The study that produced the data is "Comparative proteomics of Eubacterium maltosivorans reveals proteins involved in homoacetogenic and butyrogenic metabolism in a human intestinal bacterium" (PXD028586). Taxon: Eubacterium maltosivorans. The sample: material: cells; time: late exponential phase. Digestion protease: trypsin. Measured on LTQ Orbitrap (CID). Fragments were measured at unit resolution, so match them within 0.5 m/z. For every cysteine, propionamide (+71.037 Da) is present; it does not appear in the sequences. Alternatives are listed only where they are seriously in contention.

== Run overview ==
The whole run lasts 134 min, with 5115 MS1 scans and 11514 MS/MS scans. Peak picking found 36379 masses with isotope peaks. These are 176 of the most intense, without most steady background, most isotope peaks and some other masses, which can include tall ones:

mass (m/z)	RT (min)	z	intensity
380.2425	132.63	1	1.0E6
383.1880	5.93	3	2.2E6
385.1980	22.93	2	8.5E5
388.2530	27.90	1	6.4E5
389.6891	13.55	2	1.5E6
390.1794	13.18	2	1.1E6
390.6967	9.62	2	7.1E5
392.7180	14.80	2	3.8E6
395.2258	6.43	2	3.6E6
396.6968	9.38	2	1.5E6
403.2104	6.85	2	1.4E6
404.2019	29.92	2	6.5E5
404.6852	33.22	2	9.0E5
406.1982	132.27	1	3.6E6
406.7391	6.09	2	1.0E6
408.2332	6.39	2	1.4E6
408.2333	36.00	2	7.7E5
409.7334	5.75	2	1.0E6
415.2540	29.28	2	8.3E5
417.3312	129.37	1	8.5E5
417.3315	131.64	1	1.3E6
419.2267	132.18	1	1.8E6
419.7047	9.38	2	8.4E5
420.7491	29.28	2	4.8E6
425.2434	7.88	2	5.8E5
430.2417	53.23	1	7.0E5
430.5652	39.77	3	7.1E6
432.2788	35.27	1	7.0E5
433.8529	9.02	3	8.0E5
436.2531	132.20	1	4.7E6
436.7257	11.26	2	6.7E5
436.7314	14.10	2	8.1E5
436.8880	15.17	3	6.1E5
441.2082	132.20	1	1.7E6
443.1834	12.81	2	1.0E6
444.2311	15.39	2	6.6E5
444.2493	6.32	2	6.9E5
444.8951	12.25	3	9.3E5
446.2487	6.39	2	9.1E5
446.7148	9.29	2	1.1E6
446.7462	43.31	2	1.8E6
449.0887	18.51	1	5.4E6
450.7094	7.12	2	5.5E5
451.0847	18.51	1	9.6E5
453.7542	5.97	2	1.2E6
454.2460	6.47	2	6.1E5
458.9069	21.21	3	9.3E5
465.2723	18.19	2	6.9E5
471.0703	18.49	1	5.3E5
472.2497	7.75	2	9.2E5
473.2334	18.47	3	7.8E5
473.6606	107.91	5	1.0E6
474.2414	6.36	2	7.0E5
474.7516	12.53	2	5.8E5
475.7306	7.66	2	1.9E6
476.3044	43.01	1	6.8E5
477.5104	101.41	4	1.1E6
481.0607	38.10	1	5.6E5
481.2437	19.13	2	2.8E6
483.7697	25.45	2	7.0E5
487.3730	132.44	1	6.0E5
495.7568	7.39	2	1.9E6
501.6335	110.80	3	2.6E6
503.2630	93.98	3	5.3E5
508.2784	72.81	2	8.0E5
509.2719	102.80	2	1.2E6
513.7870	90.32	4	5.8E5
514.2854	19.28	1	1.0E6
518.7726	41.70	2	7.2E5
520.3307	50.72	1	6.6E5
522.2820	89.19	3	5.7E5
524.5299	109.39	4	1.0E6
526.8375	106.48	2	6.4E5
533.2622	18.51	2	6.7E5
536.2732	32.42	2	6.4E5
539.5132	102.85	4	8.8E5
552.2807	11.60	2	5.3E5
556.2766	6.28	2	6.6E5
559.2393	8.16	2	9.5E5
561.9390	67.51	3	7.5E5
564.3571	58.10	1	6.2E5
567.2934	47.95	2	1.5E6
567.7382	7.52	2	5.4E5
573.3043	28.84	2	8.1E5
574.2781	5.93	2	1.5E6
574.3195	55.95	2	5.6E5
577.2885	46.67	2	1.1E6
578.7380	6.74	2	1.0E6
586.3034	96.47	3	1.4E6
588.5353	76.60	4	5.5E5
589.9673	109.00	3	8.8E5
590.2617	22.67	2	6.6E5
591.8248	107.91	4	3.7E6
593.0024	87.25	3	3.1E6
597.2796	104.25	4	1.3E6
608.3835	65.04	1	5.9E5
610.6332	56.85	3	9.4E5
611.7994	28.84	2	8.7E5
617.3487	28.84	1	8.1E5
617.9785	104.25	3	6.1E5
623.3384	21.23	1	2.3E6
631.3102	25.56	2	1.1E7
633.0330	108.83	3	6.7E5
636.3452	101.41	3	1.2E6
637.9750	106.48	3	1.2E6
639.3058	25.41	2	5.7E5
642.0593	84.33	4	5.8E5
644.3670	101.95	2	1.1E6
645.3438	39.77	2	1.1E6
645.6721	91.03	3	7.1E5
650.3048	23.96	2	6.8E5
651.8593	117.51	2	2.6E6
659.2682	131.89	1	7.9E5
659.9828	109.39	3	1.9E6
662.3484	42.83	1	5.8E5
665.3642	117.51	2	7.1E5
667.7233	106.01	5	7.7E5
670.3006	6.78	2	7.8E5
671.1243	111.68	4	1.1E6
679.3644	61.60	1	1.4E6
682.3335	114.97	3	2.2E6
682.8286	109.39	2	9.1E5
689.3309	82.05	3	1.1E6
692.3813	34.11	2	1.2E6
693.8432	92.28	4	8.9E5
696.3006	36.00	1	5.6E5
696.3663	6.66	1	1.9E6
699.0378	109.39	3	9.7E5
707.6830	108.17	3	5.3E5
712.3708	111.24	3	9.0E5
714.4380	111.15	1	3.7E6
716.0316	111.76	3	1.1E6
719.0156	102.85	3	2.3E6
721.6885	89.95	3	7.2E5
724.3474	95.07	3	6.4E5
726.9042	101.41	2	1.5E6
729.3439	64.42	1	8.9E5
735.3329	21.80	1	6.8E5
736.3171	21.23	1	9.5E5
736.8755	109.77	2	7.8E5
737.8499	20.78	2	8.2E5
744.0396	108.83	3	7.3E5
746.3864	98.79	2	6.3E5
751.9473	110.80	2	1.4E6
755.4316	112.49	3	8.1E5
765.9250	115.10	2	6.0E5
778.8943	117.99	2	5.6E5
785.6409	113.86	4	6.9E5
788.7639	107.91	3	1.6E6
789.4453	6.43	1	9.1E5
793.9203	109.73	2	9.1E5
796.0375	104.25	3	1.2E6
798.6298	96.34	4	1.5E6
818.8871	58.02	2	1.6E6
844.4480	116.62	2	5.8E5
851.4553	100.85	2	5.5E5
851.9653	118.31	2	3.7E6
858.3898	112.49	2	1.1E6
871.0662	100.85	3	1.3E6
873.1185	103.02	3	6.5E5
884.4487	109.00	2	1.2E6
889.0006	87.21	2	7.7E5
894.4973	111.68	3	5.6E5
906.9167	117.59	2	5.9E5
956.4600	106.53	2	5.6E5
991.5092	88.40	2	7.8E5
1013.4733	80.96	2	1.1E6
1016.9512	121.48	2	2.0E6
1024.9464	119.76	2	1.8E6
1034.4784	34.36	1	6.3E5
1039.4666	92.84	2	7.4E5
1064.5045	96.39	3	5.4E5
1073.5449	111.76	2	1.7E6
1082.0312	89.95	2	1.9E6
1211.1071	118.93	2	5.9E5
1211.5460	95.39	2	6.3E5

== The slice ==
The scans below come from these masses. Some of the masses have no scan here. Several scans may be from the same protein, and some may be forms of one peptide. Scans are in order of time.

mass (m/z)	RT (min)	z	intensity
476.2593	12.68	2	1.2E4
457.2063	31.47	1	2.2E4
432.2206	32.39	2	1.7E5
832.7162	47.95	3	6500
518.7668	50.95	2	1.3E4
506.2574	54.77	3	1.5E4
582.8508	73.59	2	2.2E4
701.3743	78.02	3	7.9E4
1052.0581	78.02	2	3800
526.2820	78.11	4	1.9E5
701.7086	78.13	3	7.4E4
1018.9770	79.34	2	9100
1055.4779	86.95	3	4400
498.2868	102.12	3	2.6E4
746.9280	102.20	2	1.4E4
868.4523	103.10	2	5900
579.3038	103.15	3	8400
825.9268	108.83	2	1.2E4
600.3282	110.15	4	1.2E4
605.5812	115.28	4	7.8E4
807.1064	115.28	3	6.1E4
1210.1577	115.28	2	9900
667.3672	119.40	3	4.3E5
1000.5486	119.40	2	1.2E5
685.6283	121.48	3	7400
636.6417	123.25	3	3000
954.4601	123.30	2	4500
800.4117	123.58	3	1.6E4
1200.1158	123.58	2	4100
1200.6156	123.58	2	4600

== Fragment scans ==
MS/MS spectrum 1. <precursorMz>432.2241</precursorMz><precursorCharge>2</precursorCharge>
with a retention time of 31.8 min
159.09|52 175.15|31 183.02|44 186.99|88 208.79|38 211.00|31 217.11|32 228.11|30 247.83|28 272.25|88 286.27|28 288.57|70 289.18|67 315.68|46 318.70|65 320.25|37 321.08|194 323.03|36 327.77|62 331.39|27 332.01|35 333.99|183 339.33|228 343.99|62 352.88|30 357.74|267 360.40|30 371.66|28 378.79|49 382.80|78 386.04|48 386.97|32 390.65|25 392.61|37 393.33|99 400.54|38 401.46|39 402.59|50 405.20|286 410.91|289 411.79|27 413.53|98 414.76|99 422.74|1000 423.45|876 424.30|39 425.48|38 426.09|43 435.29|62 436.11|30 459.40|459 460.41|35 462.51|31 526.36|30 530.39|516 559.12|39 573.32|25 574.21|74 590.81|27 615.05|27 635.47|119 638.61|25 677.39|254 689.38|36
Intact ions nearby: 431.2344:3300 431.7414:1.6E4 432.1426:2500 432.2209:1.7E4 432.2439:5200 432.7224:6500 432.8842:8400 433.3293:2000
Annotation:
parent-H2O++	422.74
y5	530.39
y4	459.40
b4	405.20
y6	677.39
y6++	339.33
b3	333.99
b2	186.99
a2	159.09
b7	689.38
y4 iso1	460.41
y1	175.15
Plausible peptides: {"DAFAGNLR": "almost certain, 99%"}
From: Propanediol dehydratase small subunit PduE (pduE, A0A4V1GM22)

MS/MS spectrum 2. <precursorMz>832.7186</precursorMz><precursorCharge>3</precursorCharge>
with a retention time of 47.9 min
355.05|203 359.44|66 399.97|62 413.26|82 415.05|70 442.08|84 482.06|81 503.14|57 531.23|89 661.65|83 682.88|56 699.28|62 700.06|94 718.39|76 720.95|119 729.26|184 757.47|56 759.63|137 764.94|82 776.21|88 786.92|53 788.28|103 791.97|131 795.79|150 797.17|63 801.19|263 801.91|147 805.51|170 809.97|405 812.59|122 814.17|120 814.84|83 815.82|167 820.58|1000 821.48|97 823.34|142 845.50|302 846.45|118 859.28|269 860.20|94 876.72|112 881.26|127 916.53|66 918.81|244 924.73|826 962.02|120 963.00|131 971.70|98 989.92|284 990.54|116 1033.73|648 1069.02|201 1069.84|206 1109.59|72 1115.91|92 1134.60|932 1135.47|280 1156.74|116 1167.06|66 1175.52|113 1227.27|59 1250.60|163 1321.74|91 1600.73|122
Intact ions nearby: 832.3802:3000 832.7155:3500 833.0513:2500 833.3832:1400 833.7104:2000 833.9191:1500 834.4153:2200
Annotation:
y22++	1134.60
y18++	924.73
y20++	1033.73
y15++	809.97
y16++	845.50
y19++	989.92
b9-H2O	859.28
y21++	1069.02
y11	1250.60
y17++	881.26
b8-H2O	788.28
b9-H2O iso1	860.20
y12	1321.74
y12++	661.65
b4-NH3	413.26
b7-NH3	718.39
Plausible peptides: {"QVMASMSAAPAEAPSCACGDKVTK as its M+1 isotope": "highly likely, 90%"}
From: Propanediol dehydratase small subunit PduE (pduE, A0A4V1GM22)

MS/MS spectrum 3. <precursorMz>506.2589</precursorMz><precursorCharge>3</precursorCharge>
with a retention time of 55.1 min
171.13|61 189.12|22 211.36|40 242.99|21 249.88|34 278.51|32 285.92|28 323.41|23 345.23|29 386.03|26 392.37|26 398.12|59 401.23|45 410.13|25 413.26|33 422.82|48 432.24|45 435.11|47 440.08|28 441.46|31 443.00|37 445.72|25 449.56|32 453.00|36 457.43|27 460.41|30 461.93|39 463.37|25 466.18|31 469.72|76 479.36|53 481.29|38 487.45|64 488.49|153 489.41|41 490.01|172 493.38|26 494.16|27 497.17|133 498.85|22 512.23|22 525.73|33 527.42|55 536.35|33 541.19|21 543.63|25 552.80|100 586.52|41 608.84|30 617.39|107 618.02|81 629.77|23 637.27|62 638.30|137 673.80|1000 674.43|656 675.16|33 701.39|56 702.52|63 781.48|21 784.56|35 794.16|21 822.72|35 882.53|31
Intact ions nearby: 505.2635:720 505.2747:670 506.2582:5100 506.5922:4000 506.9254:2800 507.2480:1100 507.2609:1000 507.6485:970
Annotation: none made
Plausible peptides: unassigned

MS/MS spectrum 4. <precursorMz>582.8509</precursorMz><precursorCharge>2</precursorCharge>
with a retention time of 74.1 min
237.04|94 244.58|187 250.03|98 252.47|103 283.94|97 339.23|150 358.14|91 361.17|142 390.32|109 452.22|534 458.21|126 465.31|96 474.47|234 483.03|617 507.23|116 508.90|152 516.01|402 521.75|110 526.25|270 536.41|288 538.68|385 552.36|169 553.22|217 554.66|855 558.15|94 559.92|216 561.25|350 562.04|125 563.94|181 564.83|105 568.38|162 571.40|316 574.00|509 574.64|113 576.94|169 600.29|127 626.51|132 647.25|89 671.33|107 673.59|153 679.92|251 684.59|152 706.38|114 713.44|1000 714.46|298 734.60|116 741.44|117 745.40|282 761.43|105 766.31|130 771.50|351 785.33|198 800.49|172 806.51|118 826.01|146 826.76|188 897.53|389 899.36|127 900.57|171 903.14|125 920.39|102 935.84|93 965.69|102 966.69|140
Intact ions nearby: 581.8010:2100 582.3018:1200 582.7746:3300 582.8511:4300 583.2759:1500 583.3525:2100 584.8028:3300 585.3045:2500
Annotation:
y7	713.44
b5	452.22
parent-H2O++	574.00
y9	897.53
y7 iso1	714.46
b4	339.23
b3-H2O	250.03
Plausible peptides: {"APVAIPAGVEIK": "highly likely, 90%"}
From: Large ribosomal subunit protein uL6 (rplF, A0A4P9C8I4)

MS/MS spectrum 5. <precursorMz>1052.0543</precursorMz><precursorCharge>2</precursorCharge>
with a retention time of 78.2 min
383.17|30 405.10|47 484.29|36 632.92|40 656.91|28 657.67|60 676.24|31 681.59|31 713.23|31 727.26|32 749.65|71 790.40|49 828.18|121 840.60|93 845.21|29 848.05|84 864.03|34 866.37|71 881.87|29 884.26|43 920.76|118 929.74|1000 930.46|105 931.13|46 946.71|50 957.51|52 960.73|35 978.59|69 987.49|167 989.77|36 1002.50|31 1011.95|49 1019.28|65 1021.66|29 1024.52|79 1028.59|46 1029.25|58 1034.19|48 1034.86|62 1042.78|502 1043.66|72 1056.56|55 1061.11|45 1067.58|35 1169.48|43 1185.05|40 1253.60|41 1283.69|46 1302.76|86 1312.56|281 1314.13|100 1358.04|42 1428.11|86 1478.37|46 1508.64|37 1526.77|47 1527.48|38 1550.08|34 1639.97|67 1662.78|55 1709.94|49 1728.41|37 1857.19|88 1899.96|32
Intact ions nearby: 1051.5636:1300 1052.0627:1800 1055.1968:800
Annotation:
y17++	929.74
parent-H2O++	1042.78
y12	1312.56
y18++	987.49
y17-H2O++	920.76
y13	1428.11
y16++	848.05
b14	1639.97
b9-H2O	1056.56
b15-NH3	1709.94
b7	790.40
b13	1526.77
y10	1028.59
b11-NH3	1283.69
Plausible peptides: {"EDYPIGDKRPELIISATGK as its M+1 isotope": "almost certain, 99%"}
From: Propanediol dehydratase small subunit PduE (pduE, A0A4V1GM22)

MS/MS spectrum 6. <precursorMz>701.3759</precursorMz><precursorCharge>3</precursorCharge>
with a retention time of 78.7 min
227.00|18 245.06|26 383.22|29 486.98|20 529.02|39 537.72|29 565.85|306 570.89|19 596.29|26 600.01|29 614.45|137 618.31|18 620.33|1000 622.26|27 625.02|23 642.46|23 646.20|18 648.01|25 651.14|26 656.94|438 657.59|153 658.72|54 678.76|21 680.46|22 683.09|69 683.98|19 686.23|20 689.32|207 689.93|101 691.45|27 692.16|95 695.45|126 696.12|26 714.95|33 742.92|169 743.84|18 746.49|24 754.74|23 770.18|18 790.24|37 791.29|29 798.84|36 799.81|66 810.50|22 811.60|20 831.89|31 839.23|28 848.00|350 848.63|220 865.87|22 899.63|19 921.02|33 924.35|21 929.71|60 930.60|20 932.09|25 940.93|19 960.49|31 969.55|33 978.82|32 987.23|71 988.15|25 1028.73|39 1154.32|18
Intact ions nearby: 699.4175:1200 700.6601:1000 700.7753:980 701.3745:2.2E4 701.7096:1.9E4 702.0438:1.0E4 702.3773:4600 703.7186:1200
Annotation:
y17+++	620.33
y12++	656.94
y16++	848.00
y16+++	565.85
y7	689.32
y14++	742.92
y17-NH3+++ or y17-H2O+++	614.45
parent-H2O+++	695.45
y18++	987.23
y17++	929.71
y10	1028.73
b7	790.24
b9++	537.72
b2	245.06
Plausible peptides: {"EDYPIGDKRPELIISATGK": "almost certain, 99%"}
From: Propanediol dehydratase small subunit PduE (pduE, A0A4V1GM22)

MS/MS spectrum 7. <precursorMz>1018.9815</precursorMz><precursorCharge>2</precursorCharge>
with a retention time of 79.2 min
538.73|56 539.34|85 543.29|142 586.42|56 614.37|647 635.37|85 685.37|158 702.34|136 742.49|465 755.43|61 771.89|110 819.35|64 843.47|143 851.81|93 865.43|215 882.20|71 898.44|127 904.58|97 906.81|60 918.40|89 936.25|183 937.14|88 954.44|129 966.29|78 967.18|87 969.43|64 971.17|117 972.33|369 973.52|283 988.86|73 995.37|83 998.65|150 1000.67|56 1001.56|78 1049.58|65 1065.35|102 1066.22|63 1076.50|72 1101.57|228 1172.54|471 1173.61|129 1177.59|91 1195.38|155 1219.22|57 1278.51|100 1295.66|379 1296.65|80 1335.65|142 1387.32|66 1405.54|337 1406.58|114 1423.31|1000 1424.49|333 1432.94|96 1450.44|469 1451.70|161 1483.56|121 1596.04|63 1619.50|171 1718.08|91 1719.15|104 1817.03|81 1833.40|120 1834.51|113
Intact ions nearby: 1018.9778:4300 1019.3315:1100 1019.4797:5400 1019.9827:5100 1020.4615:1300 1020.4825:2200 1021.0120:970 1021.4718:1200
Annotation:
y6	614.37
y12	1172.54
y14	1450.44
y8	742.49
b11	1295.66
y10	972.33
b13-H2O	1405.54
y10 iso1	973.52
y11	1101.57
b7	865.43
b8	936.25
b15	1619.50
y7 or b6-NH3	685.37
y9	843.47
y13	1335.65
b6	702.34
y12 iso1	1173.61
y10-H2O	954.44
b9	1065.35
b11-NH3	1278.51
b10-NH3	1177.59
b8-H2O	918.40
b8 iso1	937.14
b11 iso1	1296.65
y18++	969.43
b9 iso1	1066.22
Plausible peptides: {"VMDQIDYAEETGAPVVDGK": "almost certain, 99%"}
From: Aldehyde dehydrogenase EutE (CPZ25_010665, A0A4P9CFU1)

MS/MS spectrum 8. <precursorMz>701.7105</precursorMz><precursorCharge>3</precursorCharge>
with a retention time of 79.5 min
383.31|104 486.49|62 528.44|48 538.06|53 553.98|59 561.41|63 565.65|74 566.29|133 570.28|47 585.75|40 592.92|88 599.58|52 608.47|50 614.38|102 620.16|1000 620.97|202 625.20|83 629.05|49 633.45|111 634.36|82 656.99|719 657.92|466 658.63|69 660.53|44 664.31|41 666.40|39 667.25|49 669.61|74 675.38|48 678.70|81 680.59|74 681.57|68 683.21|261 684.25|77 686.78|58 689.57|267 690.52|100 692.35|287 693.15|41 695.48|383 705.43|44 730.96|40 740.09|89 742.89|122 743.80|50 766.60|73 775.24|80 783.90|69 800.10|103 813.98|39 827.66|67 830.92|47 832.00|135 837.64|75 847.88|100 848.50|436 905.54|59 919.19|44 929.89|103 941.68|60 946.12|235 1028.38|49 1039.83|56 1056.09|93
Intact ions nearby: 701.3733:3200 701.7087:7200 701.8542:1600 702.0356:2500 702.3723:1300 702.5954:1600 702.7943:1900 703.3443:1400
Annotation:
y17+++	620.16
y12++	656.99
parent-H2O+++	695.48
y7	689.57
y14++	742.89
y17++	929.89
y16++	847.88
y7 iso1	690.52
y11++	592.92
b6	675.38
Plausible peptides: {"EDYPIGDKRPELIISATGK as its M+1 isotope": "about even, 50%", "another sequence or form": "about even, 50%"}
From: Propanediol dehydratase small subunit PduE (pduE, A0A4V1GM22), if the peptide is right

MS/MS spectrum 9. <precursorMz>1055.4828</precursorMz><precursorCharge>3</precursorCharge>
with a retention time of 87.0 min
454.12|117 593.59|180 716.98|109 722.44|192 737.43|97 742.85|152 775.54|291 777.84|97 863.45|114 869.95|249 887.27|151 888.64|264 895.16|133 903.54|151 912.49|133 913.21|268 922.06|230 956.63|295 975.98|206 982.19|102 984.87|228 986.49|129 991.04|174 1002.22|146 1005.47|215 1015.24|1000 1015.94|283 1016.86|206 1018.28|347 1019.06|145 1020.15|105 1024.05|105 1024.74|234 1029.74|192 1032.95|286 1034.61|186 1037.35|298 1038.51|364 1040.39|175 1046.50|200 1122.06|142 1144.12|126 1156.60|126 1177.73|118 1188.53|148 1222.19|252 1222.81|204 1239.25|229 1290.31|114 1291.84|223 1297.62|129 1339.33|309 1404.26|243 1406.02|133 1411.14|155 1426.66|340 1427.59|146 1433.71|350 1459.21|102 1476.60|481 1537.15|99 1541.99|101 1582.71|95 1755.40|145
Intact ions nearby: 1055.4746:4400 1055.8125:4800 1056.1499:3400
Annotation:
b9	1015.24
y26++	1476.60
y13	1433.71
y16++	913.21
b22++	1222.19
y26+++	984.87
y6	722.44
y25++	1411.14
b20++	1122.06
y23++	1297.62
y20++	1144.12
b26++	1459.21
Plausible peptides: {"LVMNLGYSHPVEM[Oxidation]EDPEGVETVCDGQTK": "highly likely, 90%"}
From: Large ribosomal subunit protein uL6 (rplF, A0A4P9C8I4)

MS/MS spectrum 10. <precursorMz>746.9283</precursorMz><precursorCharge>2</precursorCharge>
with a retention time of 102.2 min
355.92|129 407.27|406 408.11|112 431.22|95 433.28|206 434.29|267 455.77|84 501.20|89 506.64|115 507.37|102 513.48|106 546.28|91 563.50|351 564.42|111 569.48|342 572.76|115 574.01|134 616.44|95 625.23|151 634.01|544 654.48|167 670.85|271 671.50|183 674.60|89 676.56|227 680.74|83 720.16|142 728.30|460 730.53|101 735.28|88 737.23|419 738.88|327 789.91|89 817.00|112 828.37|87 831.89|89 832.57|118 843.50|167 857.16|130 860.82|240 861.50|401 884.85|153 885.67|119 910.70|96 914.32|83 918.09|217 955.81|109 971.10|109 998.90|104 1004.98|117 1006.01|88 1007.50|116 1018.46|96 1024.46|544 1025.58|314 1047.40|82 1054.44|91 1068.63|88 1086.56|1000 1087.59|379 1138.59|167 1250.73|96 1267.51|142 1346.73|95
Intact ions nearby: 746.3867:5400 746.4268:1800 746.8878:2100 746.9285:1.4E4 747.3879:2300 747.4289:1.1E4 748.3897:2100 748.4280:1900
Annotation:
b9	1086.56
y10++	634.01
y8	1024.46
y3	407.27
y7	861.50
b9 iso1	1087.59
y4	563.50
y9++	569.48
parent-NH3++	738.88
y8 iso1	1025.58
y5	676.56
y3 iso1	408.11
y4 iso1	564.42
b11	1346.73
y4-NH3	546.28
b9-H2O	1068.63
Plausible peptides: {"LLEIYNALRPYK": "almost certain, 99%"}
From: Propanediol dehydratase small subunit PduE (pduE, A0A4V1GM22)

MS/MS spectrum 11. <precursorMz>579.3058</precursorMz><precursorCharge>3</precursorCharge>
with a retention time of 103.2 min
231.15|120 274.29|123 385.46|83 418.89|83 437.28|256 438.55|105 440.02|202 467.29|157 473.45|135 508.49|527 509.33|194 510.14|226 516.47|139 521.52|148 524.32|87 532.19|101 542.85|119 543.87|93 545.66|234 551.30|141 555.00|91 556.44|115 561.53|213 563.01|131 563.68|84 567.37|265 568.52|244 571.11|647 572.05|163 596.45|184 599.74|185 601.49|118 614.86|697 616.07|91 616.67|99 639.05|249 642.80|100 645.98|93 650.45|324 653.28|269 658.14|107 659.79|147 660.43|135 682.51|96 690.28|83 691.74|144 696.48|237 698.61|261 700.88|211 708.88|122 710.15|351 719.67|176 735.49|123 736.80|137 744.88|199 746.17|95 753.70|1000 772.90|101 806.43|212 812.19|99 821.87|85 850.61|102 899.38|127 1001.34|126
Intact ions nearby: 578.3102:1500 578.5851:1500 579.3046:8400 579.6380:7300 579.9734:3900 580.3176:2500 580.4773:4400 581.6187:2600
Annotation:
y13++	753.70
b11++	614.86
y4	508.49
b12++	650.45
y3	437.28
y4 iso1	509.33
y11++	660.43
y2	274.29
y6	735.49
b2	231.15
y7	850.61
Plausible peptides: {"VMDALKDIDQVAYVR": "almost certain, 99%"}
From: Transcriptional repressor NrdR (nrdR, A0A2A5TA09)

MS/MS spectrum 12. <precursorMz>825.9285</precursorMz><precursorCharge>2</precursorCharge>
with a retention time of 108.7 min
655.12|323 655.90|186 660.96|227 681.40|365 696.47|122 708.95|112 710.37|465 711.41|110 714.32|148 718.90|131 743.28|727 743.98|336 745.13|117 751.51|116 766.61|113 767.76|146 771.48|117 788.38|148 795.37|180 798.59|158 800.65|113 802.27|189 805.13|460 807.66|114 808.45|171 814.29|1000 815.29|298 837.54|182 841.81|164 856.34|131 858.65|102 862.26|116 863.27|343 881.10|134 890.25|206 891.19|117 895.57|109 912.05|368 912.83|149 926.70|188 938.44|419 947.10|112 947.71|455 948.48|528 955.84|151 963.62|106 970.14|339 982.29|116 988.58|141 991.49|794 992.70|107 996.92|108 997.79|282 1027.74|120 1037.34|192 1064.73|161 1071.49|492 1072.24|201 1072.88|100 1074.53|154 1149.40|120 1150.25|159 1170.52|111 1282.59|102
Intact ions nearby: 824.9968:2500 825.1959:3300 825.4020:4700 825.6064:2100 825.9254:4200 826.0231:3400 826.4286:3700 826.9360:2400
Annotation:
b8	814.29
y9	938.44
y6	681.40
b8 iso1	815.29
y10	1037.34
y12	1282.59
Plausible peptides: {"ALIANMVTGVSNGFEK": "highly likely, 90%"}
From: Large ribosomal subunit protein uL6 (rplF, A0A4P9C8I4)

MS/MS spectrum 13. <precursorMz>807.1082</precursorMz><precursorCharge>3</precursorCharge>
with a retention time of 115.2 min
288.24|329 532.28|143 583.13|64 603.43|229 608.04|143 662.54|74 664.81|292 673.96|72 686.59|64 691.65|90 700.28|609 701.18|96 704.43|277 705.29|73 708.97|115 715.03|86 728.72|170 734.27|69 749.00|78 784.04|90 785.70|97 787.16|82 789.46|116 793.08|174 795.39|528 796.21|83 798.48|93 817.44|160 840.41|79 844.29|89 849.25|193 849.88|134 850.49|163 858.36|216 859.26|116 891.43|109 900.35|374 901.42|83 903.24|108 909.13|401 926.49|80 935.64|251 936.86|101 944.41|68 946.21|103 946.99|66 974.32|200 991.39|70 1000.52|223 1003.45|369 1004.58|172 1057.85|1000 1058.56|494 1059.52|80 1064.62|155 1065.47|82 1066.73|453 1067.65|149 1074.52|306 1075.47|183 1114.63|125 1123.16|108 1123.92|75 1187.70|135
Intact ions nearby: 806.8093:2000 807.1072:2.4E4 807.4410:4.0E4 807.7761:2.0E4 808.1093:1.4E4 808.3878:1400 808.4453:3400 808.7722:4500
Annotation:
b19-H2O++	1057.85
b19++	1066.73
b16++	909.13
y9	1003.45
y2	288.24
y10	1074.52
y6	704.43
b17-H2O++	935.64
y5	603.43
b15++ or b7-H2O	858.36
y10 iso1	1075.47
b14-H2O++	793.08
y9 iso1	1004.58
y7	817.44
y19++	1064.62
y4	532.28
b10-H2O++	608.04
y11	1187.70
b12++	708.97
b20++	1123.16
y13++	715.03
b5	662.54
y6 iso1	705.29
b17++	944.41
Plausible peptides: {"QYKELTLDKLLAGELTAEDLR": "almost certain, 99%"}
From: Propanediol dehydratase small subunit PduE (pduE, A0A4V1GM22)

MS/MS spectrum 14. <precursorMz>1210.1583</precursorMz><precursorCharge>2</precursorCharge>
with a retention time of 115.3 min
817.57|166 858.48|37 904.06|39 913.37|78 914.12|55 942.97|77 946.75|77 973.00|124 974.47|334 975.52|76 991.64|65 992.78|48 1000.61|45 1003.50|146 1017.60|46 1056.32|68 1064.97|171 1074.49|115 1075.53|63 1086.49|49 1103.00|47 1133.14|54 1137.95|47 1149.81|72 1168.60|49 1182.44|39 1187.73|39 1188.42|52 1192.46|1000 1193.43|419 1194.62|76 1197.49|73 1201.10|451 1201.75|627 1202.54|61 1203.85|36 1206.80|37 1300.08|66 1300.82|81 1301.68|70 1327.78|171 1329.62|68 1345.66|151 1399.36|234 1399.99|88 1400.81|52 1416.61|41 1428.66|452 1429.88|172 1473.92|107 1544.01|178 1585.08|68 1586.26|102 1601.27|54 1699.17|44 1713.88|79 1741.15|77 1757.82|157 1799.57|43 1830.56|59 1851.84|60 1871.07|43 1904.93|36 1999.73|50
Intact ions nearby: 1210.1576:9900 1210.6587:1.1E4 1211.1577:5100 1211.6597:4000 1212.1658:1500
Same neutral mass as scan 13, at another charge and at about the same time. Shared peaks include scan 13's y7, y9, y10, y11 and y19++.
Annotation:
y13	1428.66
parent-H2O++	1201.10
b8-NH3	974.47
y14	1544.01
y19++	1064.97
b11-H2O	1327.78
y7	817.57
y16	1757.82
b11	1345.66
y9	1003.50
y10	1074.49
b13	1473.92
b12-NH3	1399.99
y12	1300.82
b8-NH3 iso1	975.52
y12 iso1	1301.68
b8	991.64
y10 iso1	1075.53
b12-NH3 iso1	1400.81
b8 iso1	992.78
y11	1187.73
b7-H2O	858.48
Plausible peptides: {"QYKELTLDKLLAGELTAEDLR": "almost certain, 99%"}
From: Propanediol dehydratase small subunit PduE (pduE, A0A4V1GM22)

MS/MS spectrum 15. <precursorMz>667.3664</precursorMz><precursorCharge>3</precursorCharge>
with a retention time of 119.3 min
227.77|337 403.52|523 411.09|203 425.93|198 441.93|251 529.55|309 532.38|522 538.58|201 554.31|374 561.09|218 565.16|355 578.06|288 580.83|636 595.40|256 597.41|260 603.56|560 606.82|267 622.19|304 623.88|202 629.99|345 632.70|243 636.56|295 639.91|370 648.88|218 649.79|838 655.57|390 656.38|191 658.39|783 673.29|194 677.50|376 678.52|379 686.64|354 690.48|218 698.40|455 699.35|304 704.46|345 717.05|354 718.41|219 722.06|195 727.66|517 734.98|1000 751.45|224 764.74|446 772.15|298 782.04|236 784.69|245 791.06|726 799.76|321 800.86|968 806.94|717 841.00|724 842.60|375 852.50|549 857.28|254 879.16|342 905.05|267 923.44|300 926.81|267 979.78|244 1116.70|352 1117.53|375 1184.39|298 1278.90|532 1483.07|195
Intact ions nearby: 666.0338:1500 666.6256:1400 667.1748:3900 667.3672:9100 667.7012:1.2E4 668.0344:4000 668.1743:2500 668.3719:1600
Relative to scan 13, this peptide measures about 419.23 Da lighter. Recurring here: that scan's y4, y5 and y6. Moved by the same mass, divided by the ion's charge: scan 13's b17++ to 734.98 (b14++ here), b19++ to 857.28 (b16++ here).
Annotation:
b14++	734.98
y5	603.56
y3	403.52
y4	532.38
y6	704.46
b15++	799.76
b8	926.81
b16++	857.28
b9-H2O	979.78
b12++	648.88
Plausible peptides: {"ELTLDKLLAGELTAEDLR": "highly likely, 90%"}
From: Propanediol dehydratase small subunit PduE (pduE, A0A4V1GM22)

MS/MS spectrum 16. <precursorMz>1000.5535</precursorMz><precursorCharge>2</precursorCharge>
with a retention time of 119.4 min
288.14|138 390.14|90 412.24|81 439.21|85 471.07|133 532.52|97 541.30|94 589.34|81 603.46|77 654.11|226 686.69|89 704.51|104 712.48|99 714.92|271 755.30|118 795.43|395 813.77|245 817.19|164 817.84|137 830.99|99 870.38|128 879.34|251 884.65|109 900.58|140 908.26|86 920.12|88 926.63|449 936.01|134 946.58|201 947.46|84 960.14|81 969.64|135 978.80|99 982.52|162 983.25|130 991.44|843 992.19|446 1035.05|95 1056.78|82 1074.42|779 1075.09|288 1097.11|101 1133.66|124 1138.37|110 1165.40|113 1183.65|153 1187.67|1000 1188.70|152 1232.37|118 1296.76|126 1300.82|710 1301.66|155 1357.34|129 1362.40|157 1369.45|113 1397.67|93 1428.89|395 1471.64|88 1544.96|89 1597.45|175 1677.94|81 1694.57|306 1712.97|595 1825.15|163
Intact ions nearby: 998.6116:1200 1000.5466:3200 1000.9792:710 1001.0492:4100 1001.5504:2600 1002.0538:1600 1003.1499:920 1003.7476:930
Same neutral mass as scan 15, in a different charge state and at about the same time. Shared peaks include that scan's b8, y5 and y6.
Annotation:
y11	1187.67
parent-H2O++	991.44
y10	1074.42
y12	1300.82
b16	1712.97
b8	926.63
b7-H2O	795.43
y13	1428.89
y13++	714.92
y8	946.58
y12 iso1	1301.66
b11	1183.65
y11 iso1	1188.70
y2	288.14
a9	969.64
y17++	936.01
b12	1296.76
y6	704.51
y8 iso1	947.46
y5	603.46
Plausible peptides: {"ELTLDKLLAGELTAEDLR": "almost certain, 99%"}
From: Propanediol dehydratase small subunit PduE (pduE, A0A4V1GM22)

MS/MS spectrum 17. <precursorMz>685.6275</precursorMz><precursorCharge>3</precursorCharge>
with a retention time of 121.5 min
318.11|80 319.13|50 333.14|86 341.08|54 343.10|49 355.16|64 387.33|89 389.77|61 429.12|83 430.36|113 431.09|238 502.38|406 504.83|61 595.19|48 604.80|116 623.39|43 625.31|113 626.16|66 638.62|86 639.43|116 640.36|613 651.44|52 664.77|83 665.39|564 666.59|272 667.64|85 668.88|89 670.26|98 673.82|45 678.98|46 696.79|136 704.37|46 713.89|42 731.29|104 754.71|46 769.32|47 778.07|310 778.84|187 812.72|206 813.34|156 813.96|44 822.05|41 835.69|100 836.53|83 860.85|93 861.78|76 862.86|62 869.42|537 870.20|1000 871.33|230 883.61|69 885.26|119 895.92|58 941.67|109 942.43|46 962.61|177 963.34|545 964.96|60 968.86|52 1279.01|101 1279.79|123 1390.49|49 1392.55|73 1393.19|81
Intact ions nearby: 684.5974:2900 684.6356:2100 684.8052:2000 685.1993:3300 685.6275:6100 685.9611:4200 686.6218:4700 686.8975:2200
Annotation: none made
Plausible peptides: no confident match

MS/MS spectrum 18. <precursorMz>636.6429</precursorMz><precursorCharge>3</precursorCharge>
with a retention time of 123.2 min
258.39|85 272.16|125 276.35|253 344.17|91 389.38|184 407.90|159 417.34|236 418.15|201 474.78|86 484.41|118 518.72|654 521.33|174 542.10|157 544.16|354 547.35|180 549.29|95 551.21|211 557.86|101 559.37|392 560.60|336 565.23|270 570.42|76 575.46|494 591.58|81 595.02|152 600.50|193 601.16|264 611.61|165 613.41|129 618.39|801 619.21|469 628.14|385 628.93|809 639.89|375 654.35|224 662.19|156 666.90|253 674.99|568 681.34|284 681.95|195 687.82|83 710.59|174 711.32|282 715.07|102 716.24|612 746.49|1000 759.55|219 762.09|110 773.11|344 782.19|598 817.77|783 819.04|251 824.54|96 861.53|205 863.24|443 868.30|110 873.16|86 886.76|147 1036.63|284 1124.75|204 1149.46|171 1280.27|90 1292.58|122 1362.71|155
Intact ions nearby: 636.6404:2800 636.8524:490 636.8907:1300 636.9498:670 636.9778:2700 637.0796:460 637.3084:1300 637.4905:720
Annotation:
b15++	746.49
b17++	817.77
b10++	518.72
b16++	782.19
b11++	575.46
y6	559.37
b12++	639.89
b16-H2O++	773.11
y14++	681.34
b10	1036.63
b14++	711.32
y12++	565.23
y16++	819.04
y4	417.34
y8	759.55
b5	547.35
b11	1149.46
y7-NH3	613.41
b3	272.16
y17++	868.30
Plausible peptides: {"DGVFQTMDAAIEAAAAAQK": "highly likely, 90%"}
From: Aldehyde dehydrogenase EutE (CPZ25_010665, A0A4P9CFU1)

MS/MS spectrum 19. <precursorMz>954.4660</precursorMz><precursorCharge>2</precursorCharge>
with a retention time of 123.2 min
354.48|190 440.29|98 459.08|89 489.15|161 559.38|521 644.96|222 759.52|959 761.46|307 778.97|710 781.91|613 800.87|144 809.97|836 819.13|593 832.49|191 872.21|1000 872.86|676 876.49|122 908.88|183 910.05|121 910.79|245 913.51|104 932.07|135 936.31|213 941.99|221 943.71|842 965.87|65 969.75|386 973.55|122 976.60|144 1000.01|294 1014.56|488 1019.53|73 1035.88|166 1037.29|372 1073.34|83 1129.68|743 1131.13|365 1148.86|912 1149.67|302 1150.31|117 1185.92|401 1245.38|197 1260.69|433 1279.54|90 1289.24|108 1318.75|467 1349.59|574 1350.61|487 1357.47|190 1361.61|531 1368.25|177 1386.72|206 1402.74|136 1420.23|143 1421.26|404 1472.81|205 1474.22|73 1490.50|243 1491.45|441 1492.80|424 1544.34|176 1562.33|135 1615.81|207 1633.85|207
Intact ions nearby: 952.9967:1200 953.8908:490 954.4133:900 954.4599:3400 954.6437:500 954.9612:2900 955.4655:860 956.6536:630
The same neutral mass as scan 18, at another charge and at about the same time. The peaks in common include scan 18's y6, y8 and y16++.
Annotation:
y9	872.21
y8	759.52
y10	943.71
y12	1129.68
y16++	819.13
b13	1349.59
y14	1361.61
y6	559.38
y11	1014.56
b13 iso1	1350.61
y13	1260.69
b7-H2O	761.46
b17	1633.85
b17-H2O	1615.81
y15-NH3	1472.81
b14-H2O	1402.74
b8-H2O	876.49
b10-NH3	1019.53
Plausible peptides: {"DGVFQTMDAAIEAAAAAQK": "almost certain, 99%"}
From: Aldehyde dehydrogenase EutE (CPZ25_010665, A0A4P9CFU1)

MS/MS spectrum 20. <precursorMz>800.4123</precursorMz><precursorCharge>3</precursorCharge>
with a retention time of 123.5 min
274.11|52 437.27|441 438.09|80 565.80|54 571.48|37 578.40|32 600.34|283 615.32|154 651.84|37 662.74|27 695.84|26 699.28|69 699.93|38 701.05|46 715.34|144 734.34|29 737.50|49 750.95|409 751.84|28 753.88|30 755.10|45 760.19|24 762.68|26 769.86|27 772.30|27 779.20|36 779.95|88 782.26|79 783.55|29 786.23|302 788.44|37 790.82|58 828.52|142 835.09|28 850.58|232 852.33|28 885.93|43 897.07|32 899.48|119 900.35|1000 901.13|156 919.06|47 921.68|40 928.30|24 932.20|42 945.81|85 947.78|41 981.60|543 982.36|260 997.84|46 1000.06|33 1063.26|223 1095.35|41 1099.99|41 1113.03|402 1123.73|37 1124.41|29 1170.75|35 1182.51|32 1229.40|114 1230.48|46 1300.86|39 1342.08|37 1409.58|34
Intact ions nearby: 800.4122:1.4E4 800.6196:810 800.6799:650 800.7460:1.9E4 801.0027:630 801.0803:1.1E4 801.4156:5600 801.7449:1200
Annotation:
b18++	900.35
b19++	981.60
y3	437.27
b15++	750.95
b21++	1113.03
b16++	786.23
y4	600.34
b20++	1063.26
b12++	615.32
b14++	715.34
y6	828.52
y7	899.48
b12	1229.40
y3 iso1	438.09
y5	699.28
b11++	565.80
y2	274.11
b12 iso1	1230.48
b13	1300.86
b7	788.44
y10	1170.75
b5	578.40
Plausible peptides: {"TQYNAPISAALVAEAAEVYYVR": "almost certain, 99%"}
From: Propanediol dehydratase small subunit PduE (pduE, A0A4V1GM22)

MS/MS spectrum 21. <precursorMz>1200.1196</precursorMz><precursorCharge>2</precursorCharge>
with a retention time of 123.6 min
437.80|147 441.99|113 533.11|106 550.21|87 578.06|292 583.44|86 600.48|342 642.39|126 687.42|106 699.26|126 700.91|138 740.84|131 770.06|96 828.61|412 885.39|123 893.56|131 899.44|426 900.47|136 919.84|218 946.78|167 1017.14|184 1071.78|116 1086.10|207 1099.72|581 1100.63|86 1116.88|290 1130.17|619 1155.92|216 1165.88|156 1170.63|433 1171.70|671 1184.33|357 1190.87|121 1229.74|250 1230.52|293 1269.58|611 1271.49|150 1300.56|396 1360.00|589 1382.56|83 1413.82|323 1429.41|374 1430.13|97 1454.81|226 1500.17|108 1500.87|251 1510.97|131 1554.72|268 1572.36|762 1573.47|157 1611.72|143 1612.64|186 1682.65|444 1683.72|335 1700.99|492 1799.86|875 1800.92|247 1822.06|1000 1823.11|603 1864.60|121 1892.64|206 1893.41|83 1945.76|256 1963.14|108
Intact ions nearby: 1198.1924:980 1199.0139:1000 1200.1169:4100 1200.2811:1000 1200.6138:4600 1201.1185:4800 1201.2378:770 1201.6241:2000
The same neutral mass as scan 20, at another charge and at about the same time. Shared peaks include scan 20's b5, b12, b13, y4, y5, y6, y7 and y10.
Annotation:
y17	1822.06
b18	1799.86
y11	1269.58
y17 iso1	1823.11
y9	1099.72
b17	1700.99
y10	1170.63
y7	899.44
y6	828.61
b13	1300.56
y4	600.48
b5	578.06
b16-NH3	1554.72
b15	1500.87
b12	1229.74
b18 iso1	1800.92
y15	1611.72
y7 iso1	900.47
y5	699.26
parent-H2O++	1190.87
b19	1963.14
a5	550.21
y9 iso1	1100.63
y12	1382.56
Plausible peptides: {"TQYNAPISAALVAEAAEVYYVR": "almost certain, 99%"}
From: Propanediol dehydratase small subunit PduE (pduE, A0A4V1GM22)

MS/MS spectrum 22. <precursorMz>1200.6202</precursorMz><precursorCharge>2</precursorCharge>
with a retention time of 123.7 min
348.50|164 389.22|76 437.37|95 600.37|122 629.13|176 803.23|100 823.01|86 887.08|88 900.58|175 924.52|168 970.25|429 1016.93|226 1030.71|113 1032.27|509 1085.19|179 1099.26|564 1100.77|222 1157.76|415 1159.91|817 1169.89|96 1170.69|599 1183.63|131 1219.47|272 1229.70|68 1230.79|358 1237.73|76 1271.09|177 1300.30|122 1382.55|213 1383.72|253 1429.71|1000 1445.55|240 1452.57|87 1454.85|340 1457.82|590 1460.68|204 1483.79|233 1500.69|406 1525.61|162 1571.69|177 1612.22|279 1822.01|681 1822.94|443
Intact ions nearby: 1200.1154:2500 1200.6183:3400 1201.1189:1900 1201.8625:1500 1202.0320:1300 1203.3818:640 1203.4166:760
Annotation:
b14	1429.71
y17	1822.01
y10	1170.69
y9	1099.26
y17 iso1	1822.94
y8	970.25
b15	1500.69
b15-NH3	1483.79
y12	1382.55
b16	1571.69
y4	600.37
y3	437.37
b12	1229.70
Plausible peptides: {"TQYNAPISAALVAEAAEVYYVR as its M+1 isotope": "almost certain, 99%"}
From: Propanediol dehydratase small subunit PduE (pduE, A0A4V1GM22)

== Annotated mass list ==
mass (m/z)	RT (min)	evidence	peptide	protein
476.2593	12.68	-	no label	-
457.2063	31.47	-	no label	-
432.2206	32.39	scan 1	DAFAGNLR	pduE
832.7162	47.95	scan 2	QVMASMSAAPAEAPSCACGDKVTK as its M+1 isotope	pduE
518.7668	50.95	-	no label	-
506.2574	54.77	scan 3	no label	-
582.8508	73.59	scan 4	APVAIPAGVEIK	rplF
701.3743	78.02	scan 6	EDYPIGDKRPELIISATGK	pduE
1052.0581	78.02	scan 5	EDYPIGDKRPELIISATGK as its M+1 isotope	pduE
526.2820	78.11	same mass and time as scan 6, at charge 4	EDYPIGDKRPELIISATGK	pduE
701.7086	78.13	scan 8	EDYPIGDKRPELIISATGK as its M+1 isotope (only a guess)	pduE, if the peptide is right
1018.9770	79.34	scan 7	VMDQIDYAEETGAPVVDGK	Aldehyde dehydrogenase EutE (A0A4P9CFU1)
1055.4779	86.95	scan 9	LVMNLGYSHPVEM[Oxidation]EDPEGVETVCDGQTK	rplF
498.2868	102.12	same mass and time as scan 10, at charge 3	LLEIYNALRPYK	pduE
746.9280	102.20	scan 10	LLEIYNALRPYK	pduE
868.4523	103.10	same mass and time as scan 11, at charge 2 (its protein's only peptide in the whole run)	VMDALKDIDQVAYVR	nrdR (rests on one peptide)
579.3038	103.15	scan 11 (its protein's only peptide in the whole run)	VMDALKDIDQVAYVR	nrdR (rests on one peptide)
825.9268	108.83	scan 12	ALIANMVTGVSNGFEK	rplF
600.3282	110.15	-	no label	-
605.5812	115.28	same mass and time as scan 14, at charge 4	QYKELTLDKLLAGELTAEDLR	pduE
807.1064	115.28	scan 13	QYKELTLDKLLAGELTAEDLR	pduE
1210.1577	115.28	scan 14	QYKELTLDKLLAGELTAEDLR	pduE
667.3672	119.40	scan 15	ELTLDKLLAGELTAEDLR	pduE
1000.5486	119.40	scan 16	ELTLDKLLAGELTAEDLR	pduE
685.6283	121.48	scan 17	no label	-
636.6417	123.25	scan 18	DGVFQTMDAAIEAAAAAQK	Aldehyde dehydrogenase EutE (A0A4P9CFU1)
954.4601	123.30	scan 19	DGVFQTMDAAIEAAAAAQK	Aldehyde dehydrogenase EutE (A0A4P9CFU1)
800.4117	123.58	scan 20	TQYNAPISAALVAEAAEVYYVR	pduE
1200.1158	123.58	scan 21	TQYNAPISAALVAEAAEVYYVR	pduE
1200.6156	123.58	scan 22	TQYNAPISAALVAEAAEVYYVR as its M+1 isotope	pduE

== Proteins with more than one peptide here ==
- Scans 1, 2, 5, 6, 10, 13, 14, 15, 16, 20, 21 and 22: 7 peptides of Propanediol dehydratase small subunit PduE (pduE, A0A4V1GM22). These scans cover residues 13-76, 95-102, 115-126 and 141-162 of its 169 residues. Scan 8 may belong here too.
- Scans 4, 9 and 12: 3 peptides of Large ribosomal subunit protein uL6 (rplF, A0A4P9C8I4). These scans cover residues 7-18, 70-85 and 103-130 of its 177 residues.
- Scans 7, 18 and 19: 2 peptides of Aldehyde dehydrogenase EutE (CPZ25_010665, A0A4P9CFU1). These scans cover residues 13-50 of its 467 residues.